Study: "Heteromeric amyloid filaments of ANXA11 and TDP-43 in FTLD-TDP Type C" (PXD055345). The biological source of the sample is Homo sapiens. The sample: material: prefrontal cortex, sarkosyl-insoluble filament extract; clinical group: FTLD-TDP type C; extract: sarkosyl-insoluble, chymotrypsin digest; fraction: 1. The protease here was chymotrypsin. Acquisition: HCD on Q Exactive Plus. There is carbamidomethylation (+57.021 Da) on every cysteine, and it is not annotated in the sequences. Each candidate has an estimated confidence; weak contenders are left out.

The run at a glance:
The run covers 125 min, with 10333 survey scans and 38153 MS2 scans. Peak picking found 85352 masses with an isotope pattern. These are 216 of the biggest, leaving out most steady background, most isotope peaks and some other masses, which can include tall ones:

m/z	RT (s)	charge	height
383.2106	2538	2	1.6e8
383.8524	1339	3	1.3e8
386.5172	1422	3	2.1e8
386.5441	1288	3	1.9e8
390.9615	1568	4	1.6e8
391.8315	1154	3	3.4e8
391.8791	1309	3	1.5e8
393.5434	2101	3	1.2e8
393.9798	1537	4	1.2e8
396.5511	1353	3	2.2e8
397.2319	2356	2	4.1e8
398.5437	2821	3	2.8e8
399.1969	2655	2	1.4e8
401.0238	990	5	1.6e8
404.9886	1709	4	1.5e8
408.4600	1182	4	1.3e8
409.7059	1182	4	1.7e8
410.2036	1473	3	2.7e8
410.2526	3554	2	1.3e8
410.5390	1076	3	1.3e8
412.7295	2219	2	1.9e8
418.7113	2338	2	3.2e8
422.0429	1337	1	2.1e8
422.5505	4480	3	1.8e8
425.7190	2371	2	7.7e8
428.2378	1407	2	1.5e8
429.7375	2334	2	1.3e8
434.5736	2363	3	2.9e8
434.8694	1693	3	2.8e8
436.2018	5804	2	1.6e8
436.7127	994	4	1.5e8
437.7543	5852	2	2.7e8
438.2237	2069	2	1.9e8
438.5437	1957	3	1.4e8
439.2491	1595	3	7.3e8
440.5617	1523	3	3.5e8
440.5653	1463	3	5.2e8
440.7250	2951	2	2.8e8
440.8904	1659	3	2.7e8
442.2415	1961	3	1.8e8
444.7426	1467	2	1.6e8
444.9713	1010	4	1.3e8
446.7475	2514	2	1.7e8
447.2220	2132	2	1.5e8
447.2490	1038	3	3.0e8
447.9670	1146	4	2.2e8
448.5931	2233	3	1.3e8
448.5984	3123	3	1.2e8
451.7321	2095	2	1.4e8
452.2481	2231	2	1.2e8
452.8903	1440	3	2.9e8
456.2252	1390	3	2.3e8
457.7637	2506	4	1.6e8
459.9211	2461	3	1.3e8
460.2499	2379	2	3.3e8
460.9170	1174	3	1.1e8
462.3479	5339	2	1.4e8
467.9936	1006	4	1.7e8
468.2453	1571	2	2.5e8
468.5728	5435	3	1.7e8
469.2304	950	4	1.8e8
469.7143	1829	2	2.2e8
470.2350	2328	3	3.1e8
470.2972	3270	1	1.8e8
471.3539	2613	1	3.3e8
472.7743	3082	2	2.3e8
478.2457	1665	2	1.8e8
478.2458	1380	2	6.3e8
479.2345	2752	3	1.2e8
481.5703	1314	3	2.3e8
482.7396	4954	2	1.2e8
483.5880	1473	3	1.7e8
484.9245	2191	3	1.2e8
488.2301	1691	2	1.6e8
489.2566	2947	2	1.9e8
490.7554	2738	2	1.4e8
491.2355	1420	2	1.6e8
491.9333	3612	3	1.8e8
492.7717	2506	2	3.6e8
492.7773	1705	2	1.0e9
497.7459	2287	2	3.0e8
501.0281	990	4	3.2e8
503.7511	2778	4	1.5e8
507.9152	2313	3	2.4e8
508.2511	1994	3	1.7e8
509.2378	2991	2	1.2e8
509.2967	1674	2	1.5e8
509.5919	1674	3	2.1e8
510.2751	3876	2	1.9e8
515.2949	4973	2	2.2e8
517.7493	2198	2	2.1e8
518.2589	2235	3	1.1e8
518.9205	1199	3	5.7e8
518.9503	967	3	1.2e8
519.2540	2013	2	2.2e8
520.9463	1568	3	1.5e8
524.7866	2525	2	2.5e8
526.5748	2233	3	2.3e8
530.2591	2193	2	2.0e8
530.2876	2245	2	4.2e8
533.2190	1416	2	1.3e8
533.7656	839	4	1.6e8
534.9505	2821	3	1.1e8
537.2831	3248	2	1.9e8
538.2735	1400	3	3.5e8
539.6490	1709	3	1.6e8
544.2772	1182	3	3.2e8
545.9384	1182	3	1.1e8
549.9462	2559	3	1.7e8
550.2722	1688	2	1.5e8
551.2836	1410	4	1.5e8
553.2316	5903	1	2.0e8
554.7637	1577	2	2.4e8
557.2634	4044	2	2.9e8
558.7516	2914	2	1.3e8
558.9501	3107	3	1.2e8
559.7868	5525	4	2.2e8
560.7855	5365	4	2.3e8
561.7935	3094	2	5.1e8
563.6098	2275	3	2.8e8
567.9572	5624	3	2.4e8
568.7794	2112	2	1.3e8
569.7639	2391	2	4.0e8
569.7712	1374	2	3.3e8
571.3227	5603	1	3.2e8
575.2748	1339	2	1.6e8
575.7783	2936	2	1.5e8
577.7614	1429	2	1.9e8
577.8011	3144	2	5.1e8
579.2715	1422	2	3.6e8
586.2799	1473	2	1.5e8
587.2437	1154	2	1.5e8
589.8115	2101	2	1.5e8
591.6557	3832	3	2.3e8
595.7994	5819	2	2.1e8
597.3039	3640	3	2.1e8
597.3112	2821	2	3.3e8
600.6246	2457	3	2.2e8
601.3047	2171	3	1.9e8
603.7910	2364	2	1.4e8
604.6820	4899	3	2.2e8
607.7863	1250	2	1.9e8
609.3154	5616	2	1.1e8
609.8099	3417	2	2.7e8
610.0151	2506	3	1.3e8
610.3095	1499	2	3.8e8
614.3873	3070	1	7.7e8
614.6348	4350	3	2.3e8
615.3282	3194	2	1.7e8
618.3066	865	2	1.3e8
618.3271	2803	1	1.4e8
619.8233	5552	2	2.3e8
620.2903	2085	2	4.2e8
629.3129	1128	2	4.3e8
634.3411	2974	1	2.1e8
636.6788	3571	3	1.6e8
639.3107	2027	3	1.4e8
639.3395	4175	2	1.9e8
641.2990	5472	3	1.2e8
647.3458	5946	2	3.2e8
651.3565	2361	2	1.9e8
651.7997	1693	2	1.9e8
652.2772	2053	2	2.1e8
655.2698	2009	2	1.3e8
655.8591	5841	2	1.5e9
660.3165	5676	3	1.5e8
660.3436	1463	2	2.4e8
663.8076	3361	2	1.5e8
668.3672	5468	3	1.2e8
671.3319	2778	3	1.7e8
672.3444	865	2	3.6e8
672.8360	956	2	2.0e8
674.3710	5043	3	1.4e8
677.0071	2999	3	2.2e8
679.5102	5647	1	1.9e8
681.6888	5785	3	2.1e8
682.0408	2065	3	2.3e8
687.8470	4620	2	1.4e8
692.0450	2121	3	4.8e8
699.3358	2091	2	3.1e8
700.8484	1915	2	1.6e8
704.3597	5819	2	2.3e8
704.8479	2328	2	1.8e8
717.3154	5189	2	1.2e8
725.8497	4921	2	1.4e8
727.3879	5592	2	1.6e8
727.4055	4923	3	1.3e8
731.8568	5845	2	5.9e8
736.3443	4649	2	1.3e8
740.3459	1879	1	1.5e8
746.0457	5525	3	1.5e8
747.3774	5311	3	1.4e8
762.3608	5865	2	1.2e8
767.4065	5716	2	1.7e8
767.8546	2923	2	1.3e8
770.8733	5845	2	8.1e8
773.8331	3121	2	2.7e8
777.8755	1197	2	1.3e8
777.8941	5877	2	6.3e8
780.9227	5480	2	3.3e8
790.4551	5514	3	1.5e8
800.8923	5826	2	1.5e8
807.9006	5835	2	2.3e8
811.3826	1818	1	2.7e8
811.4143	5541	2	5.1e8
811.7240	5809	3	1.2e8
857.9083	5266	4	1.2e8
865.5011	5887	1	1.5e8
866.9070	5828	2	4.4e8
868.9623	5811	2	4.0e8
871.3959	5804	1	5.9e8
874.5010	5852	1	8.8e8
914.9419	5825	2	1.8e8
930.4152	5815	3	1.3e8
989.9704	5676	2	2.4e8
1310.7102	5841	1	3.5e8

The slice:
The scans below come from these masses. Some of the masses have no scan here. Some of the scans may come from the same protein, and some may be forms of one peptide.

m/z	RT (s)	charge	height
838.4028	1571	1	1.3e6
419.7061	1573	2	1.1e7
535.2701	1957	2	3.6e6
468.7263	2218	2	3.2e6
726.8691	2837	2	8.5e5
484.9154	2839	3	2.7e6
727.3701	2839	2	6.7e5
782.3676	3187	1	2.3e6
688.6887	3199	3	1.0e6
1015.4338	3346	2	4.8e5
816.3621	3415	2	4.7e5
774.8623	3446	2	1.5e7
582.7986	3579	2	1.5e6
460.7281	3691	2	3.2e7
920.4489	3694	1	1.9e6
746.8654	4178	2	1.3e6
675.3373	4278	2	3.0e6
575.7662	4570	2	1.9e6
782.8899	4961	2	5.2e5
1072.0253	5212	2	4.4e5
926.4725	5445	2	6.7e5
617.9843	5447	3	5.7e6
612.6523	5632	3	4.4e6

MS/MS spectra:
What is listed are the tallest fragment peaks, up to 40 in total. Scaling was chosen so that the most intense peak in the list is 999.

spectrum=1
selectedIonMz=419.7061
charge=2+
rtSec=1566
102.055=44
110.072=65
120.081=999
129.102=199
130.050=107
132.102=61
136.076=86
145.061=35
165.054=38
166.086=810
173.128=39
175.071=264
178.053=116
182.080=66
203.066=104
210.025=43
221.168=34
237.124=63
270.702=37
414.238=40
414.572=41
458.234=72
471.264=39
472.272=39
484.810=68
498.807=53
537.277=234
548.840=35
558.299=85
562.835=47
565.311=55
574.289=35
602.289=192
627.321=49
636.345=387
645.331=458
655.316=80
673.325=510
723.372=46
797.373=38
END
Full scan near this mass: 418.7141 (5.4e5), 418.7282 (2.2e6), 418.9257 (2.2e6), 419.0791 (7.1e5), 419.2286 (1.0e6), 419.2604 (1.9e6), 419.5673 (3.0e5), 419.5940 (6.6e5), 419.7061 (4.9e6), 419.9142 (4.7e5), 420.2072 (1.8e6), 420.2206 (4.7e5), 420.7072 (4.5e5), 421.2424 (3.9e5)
Best hit: DSVRSGAF, secure, 99%
Matched peaks:
  166.086 y1
  237.124 y2
  537.277 y5
  636.345 y6
  723.372 y7
  203.066 b2
  458.234 b4
  602.289 b6
  673.325 b7
  655.316 b7-H2O
  175.071 a2
  574.289 a6
  645.331 a7
  145.061 internal SG
  120.081 Imm-F

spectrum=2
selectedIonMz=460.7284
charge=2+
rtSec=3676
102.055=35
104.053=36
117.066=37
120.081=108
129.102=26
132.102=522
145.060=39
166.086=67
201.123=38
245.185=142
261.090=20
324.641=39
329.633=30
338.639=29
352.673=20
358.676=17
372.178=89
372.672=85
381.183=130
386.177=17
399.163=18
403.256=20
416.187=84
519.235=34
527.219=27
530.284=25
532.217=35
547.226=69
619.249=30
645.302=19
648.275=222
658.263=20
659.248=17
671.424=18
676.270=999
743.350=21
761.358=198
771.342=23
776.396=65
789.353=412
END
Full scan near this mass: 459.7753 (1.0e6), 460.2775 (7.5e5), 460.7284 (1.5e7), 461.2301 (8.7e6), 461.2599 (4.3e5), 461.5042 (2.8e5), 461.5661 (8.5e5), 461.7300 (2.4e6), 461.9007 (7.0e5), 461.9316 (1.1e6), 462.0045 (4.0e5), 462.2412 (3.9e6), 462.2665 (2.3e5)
Best hit: GSDRMELL, secure, 99%
Matched peaks:
  132.102 y1
  245.185 y2
  776.396 y6
  145.060 b2
  416.187 b4
  547.226 b5
  676.270 b6
  338.639 b6(2+)
  789.353 b7
  399.163 b4-NH3
  658.263 b6-H2O
  659.248 b6-NH3
  329.633 b6-H2O(2+)
  771.342 b7-H2O
  386.177 b7-H2O(2+)
  117.066 a2
  519.235 a5
  648.275 a6
  761.358 a7
  261.090 internal ME
  532.217 internal DRME
  102.055 Imm-E
  104.053 Imm-M

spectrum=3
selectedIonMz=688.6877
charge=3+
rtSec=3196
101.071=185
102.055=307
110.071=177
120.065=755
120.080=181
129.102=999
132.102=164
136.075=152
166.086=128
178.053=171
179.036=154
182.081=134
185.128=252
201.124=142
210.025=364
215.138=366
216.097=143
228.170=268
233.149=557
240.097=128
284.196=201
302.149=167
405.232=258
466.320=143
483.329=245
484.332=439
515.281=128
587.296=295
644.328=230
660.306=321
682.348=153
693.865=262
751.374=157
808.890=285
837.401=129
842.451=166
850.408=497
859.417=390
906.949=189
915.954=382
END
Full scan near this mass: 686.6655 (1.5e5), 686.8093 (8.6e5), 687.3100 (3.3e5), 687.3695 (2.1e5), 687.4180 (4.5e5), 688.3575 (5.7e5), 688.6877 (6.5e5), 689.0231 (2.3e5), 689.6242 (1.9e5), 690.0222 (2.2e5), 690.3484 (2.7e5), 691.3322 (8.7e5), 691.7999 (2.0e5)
Best hit: KKLASQADSTEQVDDTILT with an M+1 precursor, probable, 90%
Matched peaks:
  120.065 y1
  233.149 y2
  129.102 b2(2+)
  644.328 b12(2+)
  693.865 b13(2+)
  751.374 b14(2+)
  808.890 b15(2+)
  859.417 b16(2+)
  915.954 b17(2+)
  102.055 y1-H2O
  215.138 y2-H2O
  850.408 b16-H2O(2+)
  906.949 b17-H2O(2+)
  682.348 p-H2O(3+)
  185.128 internal LA
  216.097 internal SQ
  101.071 Imm-Q

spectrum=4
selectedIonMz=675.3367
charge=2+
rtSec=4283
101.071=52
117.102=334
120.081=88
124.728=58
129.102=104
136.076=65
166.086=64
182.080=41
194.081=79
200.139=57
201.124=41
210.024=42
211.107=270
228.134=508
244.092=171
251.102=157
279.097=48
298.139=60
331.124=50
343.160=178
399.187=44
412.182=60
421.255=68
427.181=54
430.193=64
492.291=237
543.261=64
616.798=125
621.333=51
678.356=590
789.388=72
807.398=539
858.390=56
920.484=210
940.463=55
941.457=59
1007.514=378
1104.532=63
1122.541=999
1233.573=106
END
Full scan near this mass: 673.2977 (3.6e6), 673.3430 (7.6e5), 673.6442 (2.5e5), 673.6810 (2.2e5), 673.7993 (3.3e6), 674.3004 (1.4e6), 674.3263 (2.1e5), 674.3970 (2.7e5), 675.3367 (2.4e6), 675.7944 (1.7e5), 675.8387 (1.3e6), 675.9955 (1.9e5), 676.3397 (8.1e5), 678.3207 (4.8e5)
Best hit: VQDSLEGEARVF, secure, 99%
Matched peaks:
  166.086 y1
  421.255 y3
  492.291 y4
  621.333 y5
  678.356 y6
  807.398 y7
  920.484 y8
  1007.514 y9
  1122.541 y10
  228.134 b2
  343.160 b3
  430.193 b4
  858.390 b8
  543.261 b10(2+)
  789.388 y7-H2O
  1104.532 y10-H2O
  1233.573 y11-NH3
  616.798 y11-H2O(2+)
  211.107 b2-NH3
  412.182 b4-H2O
  200.139 a2
  201.124 internal SL
  244.092 internal QD
  331.124 internal QDS
  101.071 Imm-Q
  120.081 Imm-F

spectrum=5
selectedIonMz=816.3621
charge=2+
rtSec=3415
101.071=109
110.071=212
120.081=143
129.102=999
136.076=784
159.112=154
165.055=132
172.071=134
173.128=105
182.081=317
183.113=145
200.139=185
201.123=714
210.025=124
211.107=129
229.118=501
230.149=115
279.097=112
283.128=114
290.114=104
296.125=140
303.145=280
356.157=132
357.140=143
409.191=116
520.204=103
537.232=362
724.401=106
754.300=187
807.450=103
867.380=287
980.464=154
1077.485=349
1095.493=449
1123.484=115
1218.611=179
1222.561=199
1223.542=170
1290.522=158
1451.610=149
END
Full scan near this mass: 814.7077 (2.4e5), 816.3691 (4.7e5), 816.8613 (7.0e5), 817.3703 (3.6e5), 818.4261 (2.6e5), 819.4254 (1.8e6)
Best hit: EVISDEHGIDPSGNY, secure, 99%
Matched peaks:
  182.081 y1
  296.125 y2
  537.232 y5
  1290.522 y12
  229.118 b2
  867.380 b8
  980.464 b9
  1095.493 b10
  279.097 y2-NH3
  520.204 y5-NH3
  211.107 b2-H2O
  1077.485 b10-H2O
  201.123 a2
  172.071 internal GN
  356.157 internal PSGN
  357.140 internal DPSG
  110.071 Imm-H
  136.076 Imm-Y

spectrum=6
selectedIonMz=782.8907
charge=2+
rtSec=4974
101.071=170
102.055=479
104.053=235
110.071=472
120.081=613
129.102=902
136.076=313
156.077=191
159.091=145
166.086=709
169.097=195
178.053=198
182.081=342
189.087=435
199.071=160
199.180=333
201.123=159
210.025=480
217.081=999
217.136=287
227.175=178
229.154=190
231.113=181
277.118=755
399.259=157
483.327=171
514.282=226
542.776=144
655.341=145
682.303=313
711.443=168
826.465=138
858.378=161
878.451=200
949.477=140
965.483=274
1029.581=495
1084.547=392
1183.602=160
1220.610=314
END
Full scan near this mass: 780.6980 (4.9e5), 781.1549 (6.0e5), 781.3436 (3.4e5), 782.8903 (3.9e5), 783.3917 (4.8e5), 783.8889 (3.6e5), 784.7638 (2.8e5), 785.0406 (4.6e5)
Best hit: LLKQLDDEEVSEF, secure, 99%
Matched peaks:
  166.086 y1
  227.175 b2
  483.327 b4
  711.443 b6
  826.465 b7
  1084.547 b9
  542.776 b9(2+)
  277.118 y2-H2O
  199.180 a2
  101.071 Imm-Q
  102.055 Imm-E
  120.081 Imm-F

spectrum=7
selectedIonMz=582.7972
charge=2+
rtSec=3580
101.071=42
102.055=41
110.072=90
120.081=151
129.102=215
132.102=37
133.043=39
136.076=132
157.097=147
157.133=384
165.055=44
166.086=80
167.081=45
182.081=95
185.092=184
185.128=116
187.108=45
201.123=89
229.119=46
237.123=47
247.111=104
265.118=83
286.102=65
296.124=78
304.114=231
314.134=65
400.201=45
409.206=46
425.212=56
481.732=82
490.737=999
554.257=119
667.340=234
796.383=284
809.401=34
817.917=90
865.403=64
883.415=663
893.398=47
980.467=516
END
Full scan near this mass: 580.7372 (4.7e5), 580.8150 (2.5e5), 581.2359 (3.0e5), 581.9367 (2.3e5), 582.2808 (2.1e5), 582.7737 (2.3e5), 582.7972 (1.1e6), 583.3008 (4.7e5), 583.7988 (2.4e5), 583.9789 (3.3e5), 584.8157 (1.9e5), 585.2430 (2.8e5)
Best hit: ALPSELERSY, secure, 99%
Matched peaks:
  182.081 y1
  425.212 y3
  554.257 y4
  667.340 y5
  796.383 y6
  883.415 y7
  980.467 y8
  490.737 y8(2+)
  185.128 b2
  865.403 y7-H2O
  481.732 y8-H2O(2+)
  157.133 a2
  157.097 internal PS-CO
  167.081 internal PS-H2O
  185.092 internal PS
  296.124 internal PSE-H2O
  314.134 internal PSE
  102.055 Imm-E
  136.076 Imm-Y

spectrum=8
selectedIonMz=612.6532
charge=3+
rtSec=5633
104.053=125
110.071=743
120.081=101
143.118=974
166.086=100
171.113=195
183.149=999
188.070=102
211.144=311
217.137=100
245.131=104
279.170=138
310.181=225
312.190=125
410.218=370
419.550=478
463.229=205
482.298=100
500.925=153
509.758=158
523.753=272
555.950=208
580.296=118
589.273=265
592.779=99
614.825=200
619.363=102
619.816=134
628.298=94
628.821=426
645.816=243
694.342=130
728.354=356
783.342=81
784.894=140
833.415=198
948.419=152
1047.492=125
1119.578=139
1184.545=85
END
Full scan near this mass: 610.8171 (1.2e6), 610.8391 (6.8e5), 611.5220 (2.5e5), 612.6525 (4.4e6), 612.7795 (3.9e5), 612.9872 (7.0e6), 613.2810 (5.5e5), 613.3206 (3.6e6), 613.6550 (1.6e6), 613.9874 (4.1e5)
Best hit: GLPITVAHVDGQTHMLF, secure, 99%
Matched peaks:
  166.086 y1
  279.170 y2
  948.419 y8
  1047.492 y9
  1184.545 y10
  592.779 y10(2+)
  628.298 y11(2+)
  728.354 y13(2+)
  784.894 y14(2+)
  833.415 y15(2+)
  555.950 y15(3+)
  171.113 b2
  482.298 b5
  143.118 a2
  183.149 internal LP-CO
  211.144 internal LP
  217.137 internal ML-CO
  245.131 internal ML
  312.190 internal PIT
  104.053 Imm-M
  110.071 Imm-H
  120.081 Imm-F

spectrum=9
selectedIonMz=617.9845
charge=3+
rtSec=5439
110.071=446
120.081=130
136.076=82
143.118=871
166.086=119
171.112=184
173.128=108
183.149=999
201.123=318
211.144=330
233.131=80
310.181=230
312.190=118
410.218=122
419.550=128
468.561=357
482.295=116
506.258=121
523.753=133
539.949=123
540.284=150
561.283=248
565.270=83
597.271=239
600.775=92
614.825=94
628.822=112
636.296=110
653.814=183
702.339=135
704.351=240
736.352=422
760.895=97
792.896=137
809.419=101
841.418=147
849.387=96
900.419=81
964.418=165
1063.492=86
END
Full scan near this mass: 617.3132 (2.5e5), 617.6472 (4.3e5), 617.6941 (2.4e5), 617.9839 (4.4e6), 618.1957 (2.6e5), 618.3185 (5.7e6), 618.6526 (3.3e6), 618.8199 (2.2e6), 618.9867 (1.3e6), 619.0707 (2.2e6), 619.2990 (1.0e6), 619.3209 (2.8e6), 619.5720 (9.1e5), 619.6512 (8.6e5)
Relative to scan 8, the neutral mass is about 15.99 Da heavier. Recurring here: scan 8's b2, b5 and y1. Moved by the same mass, divided by the ion's charge: that scan's y8 to 964.418, y9 to 1063.492, y10(2+) to 600.775, y11(2+) to 636.296, y13(2+) to 736.352.
Best hit: GLPITVAHVDGQTHM[Oxidation]LF, secure, 99%
Matched peaks:
  166.086 y1
  849.387 y7
  964.418 y8
  1063.492 y9
  600.775 y10(2+)
  636.296 y11(2+)
  736.352 y13(2+)
  792.896 y14(2+)
  841.418 y15(2+)
  561.283 y15(3+)
  171.112 b2
  482.295 b5
  900.419 y8-CH4SO
  704.351 y13-CH4SO(2+)
  760.895 y14-CH4SO(2+)
  809.419 y15-CH4SO(2+)
  143.118 a2
  312.190 internal PIT
  110.071 Imm-H
  120.081 Imm-F

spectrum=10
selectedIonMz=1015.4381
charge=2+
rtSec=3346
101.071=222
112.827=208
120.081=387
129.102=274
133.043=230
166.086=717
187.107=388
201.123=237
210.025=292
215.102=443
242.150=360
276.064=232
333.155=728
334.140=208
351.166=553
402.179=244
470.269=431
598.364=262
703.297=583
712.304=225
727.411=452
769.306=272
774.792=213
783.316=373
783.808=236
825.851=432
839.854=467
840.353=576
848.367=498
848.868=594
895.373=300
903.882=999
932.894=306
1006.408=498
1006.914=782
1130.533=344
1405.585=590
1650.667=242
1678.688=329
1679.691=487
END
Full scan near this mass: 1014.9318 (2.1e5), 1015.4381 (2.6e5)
Best hit: DVVRKECENCDCLQGF with an M+1 precursor, secure, 99%
Matched peaks:
  166.086 y1
  351.166 y3
  215.102 b2
  470.269 b4
  598.364 b5
  727.411 b6
  1130.533 b9
  1405.585 b11
  703.297 b11(2+)
  783.316 b12(2+)
  1678.688 b13
  839.854 b13(2+)
  903.882 b14(2+)
  333.155 y3-H2O
  334.140 y3-NH3
  774.792 b12-NH3(2+)
  895.373 b14-NH3(2+)
  187.107 a2
  1006.408 p-NH3(2+)
  242.150 internal LQ
  276.064 internal CD
  402.179 internal CLQ
  101.071 Imm-Q
  120.081 Imm-F
  133.043 Imm-C(cam)
  840.353 b13(2+) iso1
  1006.914 p-NH3(2+) iso1
  1679.691 b13 iso1

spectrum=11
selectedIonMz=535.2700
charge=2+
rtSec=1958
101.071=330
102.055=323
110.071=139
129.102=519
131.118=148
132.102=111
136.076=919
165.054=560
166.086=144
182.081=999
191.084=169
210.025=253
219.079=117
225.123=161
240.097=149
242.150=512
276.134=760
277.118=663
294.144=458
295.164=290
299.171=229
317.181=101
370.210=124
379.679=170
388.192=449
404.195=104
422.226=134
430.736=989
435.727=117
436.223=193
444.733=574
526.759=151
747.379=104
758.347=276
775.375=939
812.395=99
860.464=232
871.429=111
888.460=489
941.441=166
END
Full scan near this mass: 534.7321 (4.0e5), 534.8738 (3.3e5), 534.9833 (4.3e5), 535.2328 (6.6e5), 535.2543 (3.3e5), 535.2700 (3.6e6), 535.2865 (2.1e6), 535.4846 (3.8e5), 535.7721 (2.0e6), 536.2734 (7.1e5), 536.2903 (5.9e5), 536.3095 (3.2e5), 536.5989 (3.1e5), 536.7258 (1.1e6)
Best hit: KERMTELY, secure, 99%
Matched peaks:
  182.081 y1
  295.164 y2
  812.395 y6
  941.441 y7
  775.375 b6
  388.192 b6(2+)
  888.460 b7
  444.733 b7(2+)
  758.347 b6-NH3
  379.679 b6-NH3(2+)
  871.429 b7-NH3
  435.727 b7-H2O(2+)
  436.223 b7-NH3(2+)
  747.379 a6
  860.464 a7
  526.759 p-NH3(2+)
  102.055 Imm-E
  136.076 Imm-Y

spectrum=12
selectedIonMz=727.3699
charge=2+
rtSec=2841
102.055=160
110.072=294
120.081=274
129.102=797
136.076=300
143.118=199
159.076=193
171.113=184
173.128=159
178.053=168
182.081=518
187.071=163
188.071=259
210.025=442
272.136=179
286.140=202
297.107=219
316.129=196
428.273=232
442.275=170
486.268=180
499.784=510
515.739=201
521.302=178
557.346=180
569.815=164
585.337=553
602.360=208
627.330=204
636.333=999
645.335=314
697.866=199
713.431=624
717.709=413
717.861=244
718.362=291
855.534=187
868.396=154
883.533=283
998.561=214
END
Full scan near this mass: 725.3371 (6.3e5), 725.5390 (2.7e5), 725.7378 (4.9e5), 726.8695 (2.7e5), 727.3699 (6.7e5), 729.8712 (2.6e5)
Best hit: REVTVKGIDASDY with an M+1 precursor, secure, 99%
Matched peaks:
  182.081 y1
  297.107 y2
  868.396 y8
  486.268 b4
  585.337 b5
  713.431 b6
  883.533 b8
  442.275 b8(2+)
  998.561 b9
  499.784 b9(2+)
  636.333 b12(2+)
  569.815 b11-H2O(2+)
  627.330 b12-H2O(2+)
  717.861 p-H2O(2+)
  718.362 p-NH3(2+)
  143.118 internal GI-CO
  159.076 internal AS
  171.113 internal GI
  187.071 internal DA
  286.140 internal GID
  102.055 Imm-E
  136.076 Imm-Y

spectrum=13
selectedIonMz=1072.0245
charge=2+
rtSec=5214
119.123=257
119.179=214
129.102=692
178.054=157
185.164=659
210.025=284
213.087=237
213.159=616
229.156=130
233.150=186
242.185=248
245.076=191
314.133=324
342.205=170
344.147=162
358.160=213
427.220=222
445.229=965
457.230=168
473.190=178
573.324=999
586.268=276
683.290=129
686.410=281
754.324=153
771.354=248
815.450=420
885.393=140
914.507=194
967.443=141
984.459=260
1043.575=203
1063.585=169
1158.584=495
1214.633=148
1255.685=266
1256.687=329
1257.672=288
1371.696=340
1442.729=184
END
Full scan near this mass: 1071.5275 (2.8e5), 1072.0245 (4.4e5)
Best hit: VLEDENANVDEVELKPDTL with an M+1 precursor, secure, 99%
Matched peaks:
  233.150 y2
  445.229 y4
  573.324 y5
  686.410 y6
  815.450 y7
  914.507 y8
  1043.575 y9
  1158.584 y10
  1257.672 y11
  1371.696 y12
  1442.729 y13
  213.159 b2
  342.205 b3
  457.230 b4
  586.268 b5
  771.354 b7
  885.393 b8
  984.459 b9
  427.220 y4-H2O
  683.290 b6-NH3
  754.324 b7-NH3
  967.443 b9-NH3
  185.164 a2
  213.087 internal PD
  242.185 internal LK
  245.076 internal ED
  314.133 internal PDT
  344.147 internal VDE
  358.160 internal LED
  473.190 internal DEVE

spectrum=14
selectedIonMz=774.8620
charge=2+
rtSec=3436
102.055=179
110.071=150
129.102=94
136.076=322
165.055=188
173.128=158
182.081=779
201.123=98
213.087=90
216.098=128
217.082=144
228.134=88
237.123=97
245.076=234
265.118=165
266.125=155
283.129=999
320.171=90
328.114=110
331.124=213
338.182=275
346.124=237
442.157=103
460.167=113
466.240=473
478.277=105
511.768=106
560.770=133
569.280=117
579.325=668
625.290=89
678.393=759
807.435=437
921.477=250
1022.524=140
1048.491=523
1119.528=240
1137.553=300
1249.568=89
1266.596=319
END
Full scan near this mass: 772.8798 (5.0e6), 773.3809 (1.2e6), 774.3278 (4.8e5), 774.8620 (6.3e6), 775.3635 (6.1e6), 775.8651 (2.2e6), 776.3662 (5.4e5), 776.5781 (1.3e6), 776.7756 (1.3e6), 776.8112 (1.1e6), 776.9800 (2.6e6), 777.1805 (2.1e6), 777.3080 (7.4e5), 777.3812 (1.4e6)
Best hit: SIHQLVENTDETY, secure, 99%
Matched peaks:
  182.081 y1
  283.129 y2
  201.123 b2
  338.182 b3
  466.240 b4
  579.325 b5
  678.393 b6
  807.435 b7
  921.477 b8
  1022.524 b9
  511.768 b9(2+)
  1137.553 b10
  569.280 b10(2+)
  1266.596 b11
  265.118 y2-H2O
  320.171 b3-H2O
  560.770 b10-NH3(2+)
  1249.568 b11-NH3
  625.290 b11-NH3(2+)
  173.128 a2
  216.098 internal NT
  217.082 internal TD
  245.076 internal DE
  266.125 internal HQ
  328.114 internal TDE-H2O
  331.124 internal NTD
  346.124 internal TDE
  460.167 internal ENTD
  478.277 internal HQLV
  102.055 Imm-E
  110.071 Imm-H
  136.076 Imm-Y

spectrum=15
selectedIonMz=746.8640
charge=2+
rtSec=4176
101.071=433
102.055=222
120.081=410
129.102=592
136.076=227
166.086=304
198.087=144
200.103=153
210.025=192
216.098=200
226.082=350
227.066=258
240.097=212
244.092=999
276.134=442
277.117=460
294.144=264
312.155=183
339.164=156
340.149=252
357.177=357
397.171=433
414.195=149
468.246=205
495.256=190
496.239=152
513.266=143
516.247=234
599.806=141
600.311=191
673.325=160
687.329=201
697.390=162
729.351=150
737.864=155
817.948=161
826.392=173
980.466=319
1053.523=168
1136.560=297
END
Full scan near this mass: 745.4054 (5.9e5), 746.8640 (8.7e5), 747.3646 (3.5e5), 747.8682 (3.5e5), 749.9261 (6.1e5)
Best hit: QDIGVSKDLNEQF, secure, 99%
Matched peaks:
  166.086 y1
  294.144 y2
  980.466 y8
  1136.560 y10
  244.092 b2
  357.177 b3
  414.195 b4
  513.266 b5
  276.134 y2-H2O
  277.117 y2-NH3
  226.082 b2-H2O
  227.066 b2-NH3
  339.164 b3-H2O
  340.149 b3-NH3
  397.171 b4-NH3
  495.256 b5-H2O
  496.239 b5-NH3
  826.392 b8-NH3
  1053.523 b10-NH3
  101.071 a1
  216.098 a2
  737.864 p-H2O(2+)
  102.055 Imm-E
  120.081 Imm-F

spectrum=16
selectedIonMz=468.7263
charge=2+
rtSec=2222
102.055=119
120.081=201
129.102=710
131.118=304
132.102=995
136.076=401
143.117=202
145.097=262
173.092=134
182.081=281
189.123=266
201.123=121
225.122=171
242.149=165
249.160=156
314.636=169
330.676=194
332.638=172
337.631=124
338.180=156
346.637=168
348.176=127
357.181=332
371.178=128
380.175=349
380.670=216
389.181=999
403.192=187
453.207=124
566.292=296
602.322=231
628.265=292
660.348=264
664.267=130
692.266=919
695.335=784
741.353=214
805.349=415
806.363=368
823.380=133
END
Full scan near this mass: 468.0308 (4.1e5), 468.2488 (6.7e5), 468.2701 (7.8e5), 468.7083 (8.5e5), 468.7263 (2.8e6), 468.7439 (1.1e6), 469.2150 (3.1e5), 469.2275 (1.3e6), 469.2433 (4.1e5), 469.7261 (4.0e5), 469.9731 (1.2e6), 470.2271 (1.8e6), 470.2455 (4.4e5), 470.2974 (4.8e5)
Relative to scan 2, this peptide measures about 16.00 Da heavier. Shared peaks include scan 2's y1. Shifted by that mass, divided by the ion's charge: scan 2's b6 to 692.266, b6(2+) to 346.637, b7 to 805.349.
Best hit: GSDRM[Oxidation]ELL, probable, 85%
Matched peaks:
  132.102 y1
  692.266 b6
  346.637 b6(2+)
  805.349 b7
  660.348 y5-NH3
  330.676 y5-NH3(2+)
  628.265 b6-CH4SO
  337.631 b6-H2O(2+)
  741.353 b7-CH4SO
  664.267 a6
  102.055 Imm-E

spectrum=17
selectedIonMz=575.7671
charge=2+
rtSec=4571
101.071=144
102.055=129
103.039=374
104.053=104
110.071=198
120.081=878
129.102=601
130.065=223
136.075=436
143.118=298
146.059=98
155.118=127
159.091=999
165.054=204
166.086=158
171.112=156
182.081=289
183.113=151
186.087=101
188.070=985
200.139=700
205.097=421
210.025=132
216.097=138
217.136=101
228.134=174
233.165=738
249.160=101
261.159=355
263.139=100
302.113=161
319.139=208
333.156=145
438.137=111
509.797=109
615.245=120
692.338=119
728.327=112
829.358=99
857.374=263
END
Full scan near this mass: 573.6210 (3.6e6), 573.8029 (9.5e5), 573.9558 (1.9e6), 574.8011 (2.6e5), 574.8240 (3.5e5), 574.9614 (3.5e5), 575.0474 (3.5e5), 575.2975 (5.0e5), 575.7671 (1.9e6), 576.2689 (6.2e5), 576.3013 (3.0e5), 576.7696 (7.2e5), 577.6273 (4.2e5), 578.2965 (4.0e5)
Best hit: IFGQSGAGNNW, probable, 90%
Matched peaks:
  205.097 y1
  319.139 y2
  261.159 b2
  302.113 y2-NH3
  233.165 a2
  186.087 internal GAG
  216.097 internal SGA
  333.156 internal FGQ
  101.071 Imm-Q
  120.081 Imm-F
  159.091 Imm-W

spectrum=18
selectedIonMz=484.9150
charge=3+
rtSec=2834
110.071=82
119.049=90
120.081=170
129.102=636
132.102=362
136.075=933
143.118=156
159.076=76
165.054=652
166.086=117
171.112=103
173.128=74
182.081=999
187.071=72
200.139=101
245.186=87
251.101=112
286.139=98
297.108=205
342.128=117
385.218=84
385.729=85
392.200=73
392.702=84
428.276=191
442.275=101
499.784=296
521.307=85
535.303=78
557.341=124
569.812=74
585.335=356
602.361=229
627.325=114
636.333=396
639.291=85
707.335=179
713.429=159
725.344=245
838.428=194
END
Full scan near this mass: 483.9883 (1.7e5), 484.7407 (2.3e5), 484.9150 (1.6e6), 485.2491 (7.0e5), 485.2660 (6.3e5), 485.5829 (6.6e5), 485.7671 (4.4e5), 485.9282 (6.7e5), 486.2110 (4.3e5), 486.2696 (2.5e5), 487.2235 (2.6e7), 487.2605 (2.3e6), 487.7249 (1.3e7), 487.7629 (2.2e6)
Best hit: REVTVKGIDASDY, secure, 99%
Matched peaks:
  182.081 y1
  297.108 y2
  385.218 b3
  585.335 b5
  713.429 b6
  385.729 b7(2+)
  442.275 b8(2+)
  499.784 b9(2+)
  535.303 b10(2+)
  636.333 b12(2+)
  569.812 b11-H2O(2+)
  627.325 b12-H2O(2+)
  557.341 a5
  143.118 internal GI-CO
  159.076 internal AS
  171.112 internal GI
  187.071 internal DA
  286.139 internal GID
  136.075 Imm-Y

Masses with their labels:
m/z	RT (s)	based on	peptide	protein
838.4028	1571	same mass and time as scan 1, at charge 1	DSVRSGAF	TUBB3
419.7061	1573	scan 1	DSVRSGAF	TUBB3
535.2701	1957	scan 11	KERMTELY	PREP
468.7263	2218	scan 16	GSDRM[Oxidation]ELL	GSTK1
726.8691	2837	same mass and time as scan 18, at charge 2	REVTVKGIDASDY	PREP
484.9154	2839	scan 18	REVTVKGIDASDY	PREP
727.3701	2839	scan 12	REVTVKGIDASDY with an M+1 precursor	PREP
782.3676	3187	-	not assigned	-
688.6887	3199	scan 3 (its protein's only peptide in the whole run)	KKLASQADSTEQVDDTILT with an M+1 precursor	GCN1 (rests on one peptide)
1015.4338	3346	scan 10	DVVRKECENCDCLQGF with an M+1 precursor	TUBB3
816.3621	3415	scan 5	EVISDEHGIDPSGNY	TUBB3
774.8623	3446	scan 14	SIHQLVENTDETY	TUBB3
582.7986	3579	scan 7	ALPSELERSY	CUL1
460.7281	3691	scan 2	GSDRMELL	GSTK1
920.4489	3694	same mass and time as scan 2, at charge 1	GSDRMELL	GSTK1
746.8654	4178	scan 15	QDIGVSKDLNEQF	CUL1
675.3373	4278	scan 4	VQDSLEGEARVF	PREP
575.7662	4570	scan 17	IFGQSGAGNNW	TUBB3
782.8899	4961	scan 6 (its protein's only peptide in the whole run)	LLKQLDDEEVSEF	GCN1 (rests on one peptide)
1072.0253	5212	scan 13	VLEDENANVDEVELKPDTL with an M+1 precursor	CUL1
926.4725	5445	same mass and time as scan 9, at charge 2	GLPITVAHVDGQTHM[Oxidation]LF	GSTK1
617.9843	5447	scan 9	GLPITVAHVDGQTHM[Oxidation]LF	GSTK1
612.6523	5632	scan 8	GLPITVAHVDGQTHMLF	GSTK1

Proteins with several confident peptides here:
- Scans 1, 5, 10, 14 and 17: 5 peptides of Tubulin beta-3 chain (TUBB3, Q13509). These scans cover residues 22-36, 74-81, 91-101, 118-133 and 188-200 of its 450 residues.
- Scans 2, 8, 9 and 16: 2 peptides of Glutathione S-transferase kappa 1 (GSTK1, Q9Y2Q3). These scans cover residues 182-206 of its 226 residues.
- Scans 3 and 6: 2 peptides of Stalled ribosome sensor GCN1 (GCN1, Q92616). These scans cover residues 2048-2060 and 2653-2671 of its 2671 residues.
- Scans 4, 11, 12 and 18: 3 peptides of Prolyl endopeptidase (PREP, P48147). These scans cover residues 64-71, 102-113 and 423-435 of its 710 residues.
- Scans 7, 13 and 15: 3 peptides of Cullin-1 (CUL1, Q13616). These scans cover residues 509-521, 554-563 and 650-668 of its 776 residues.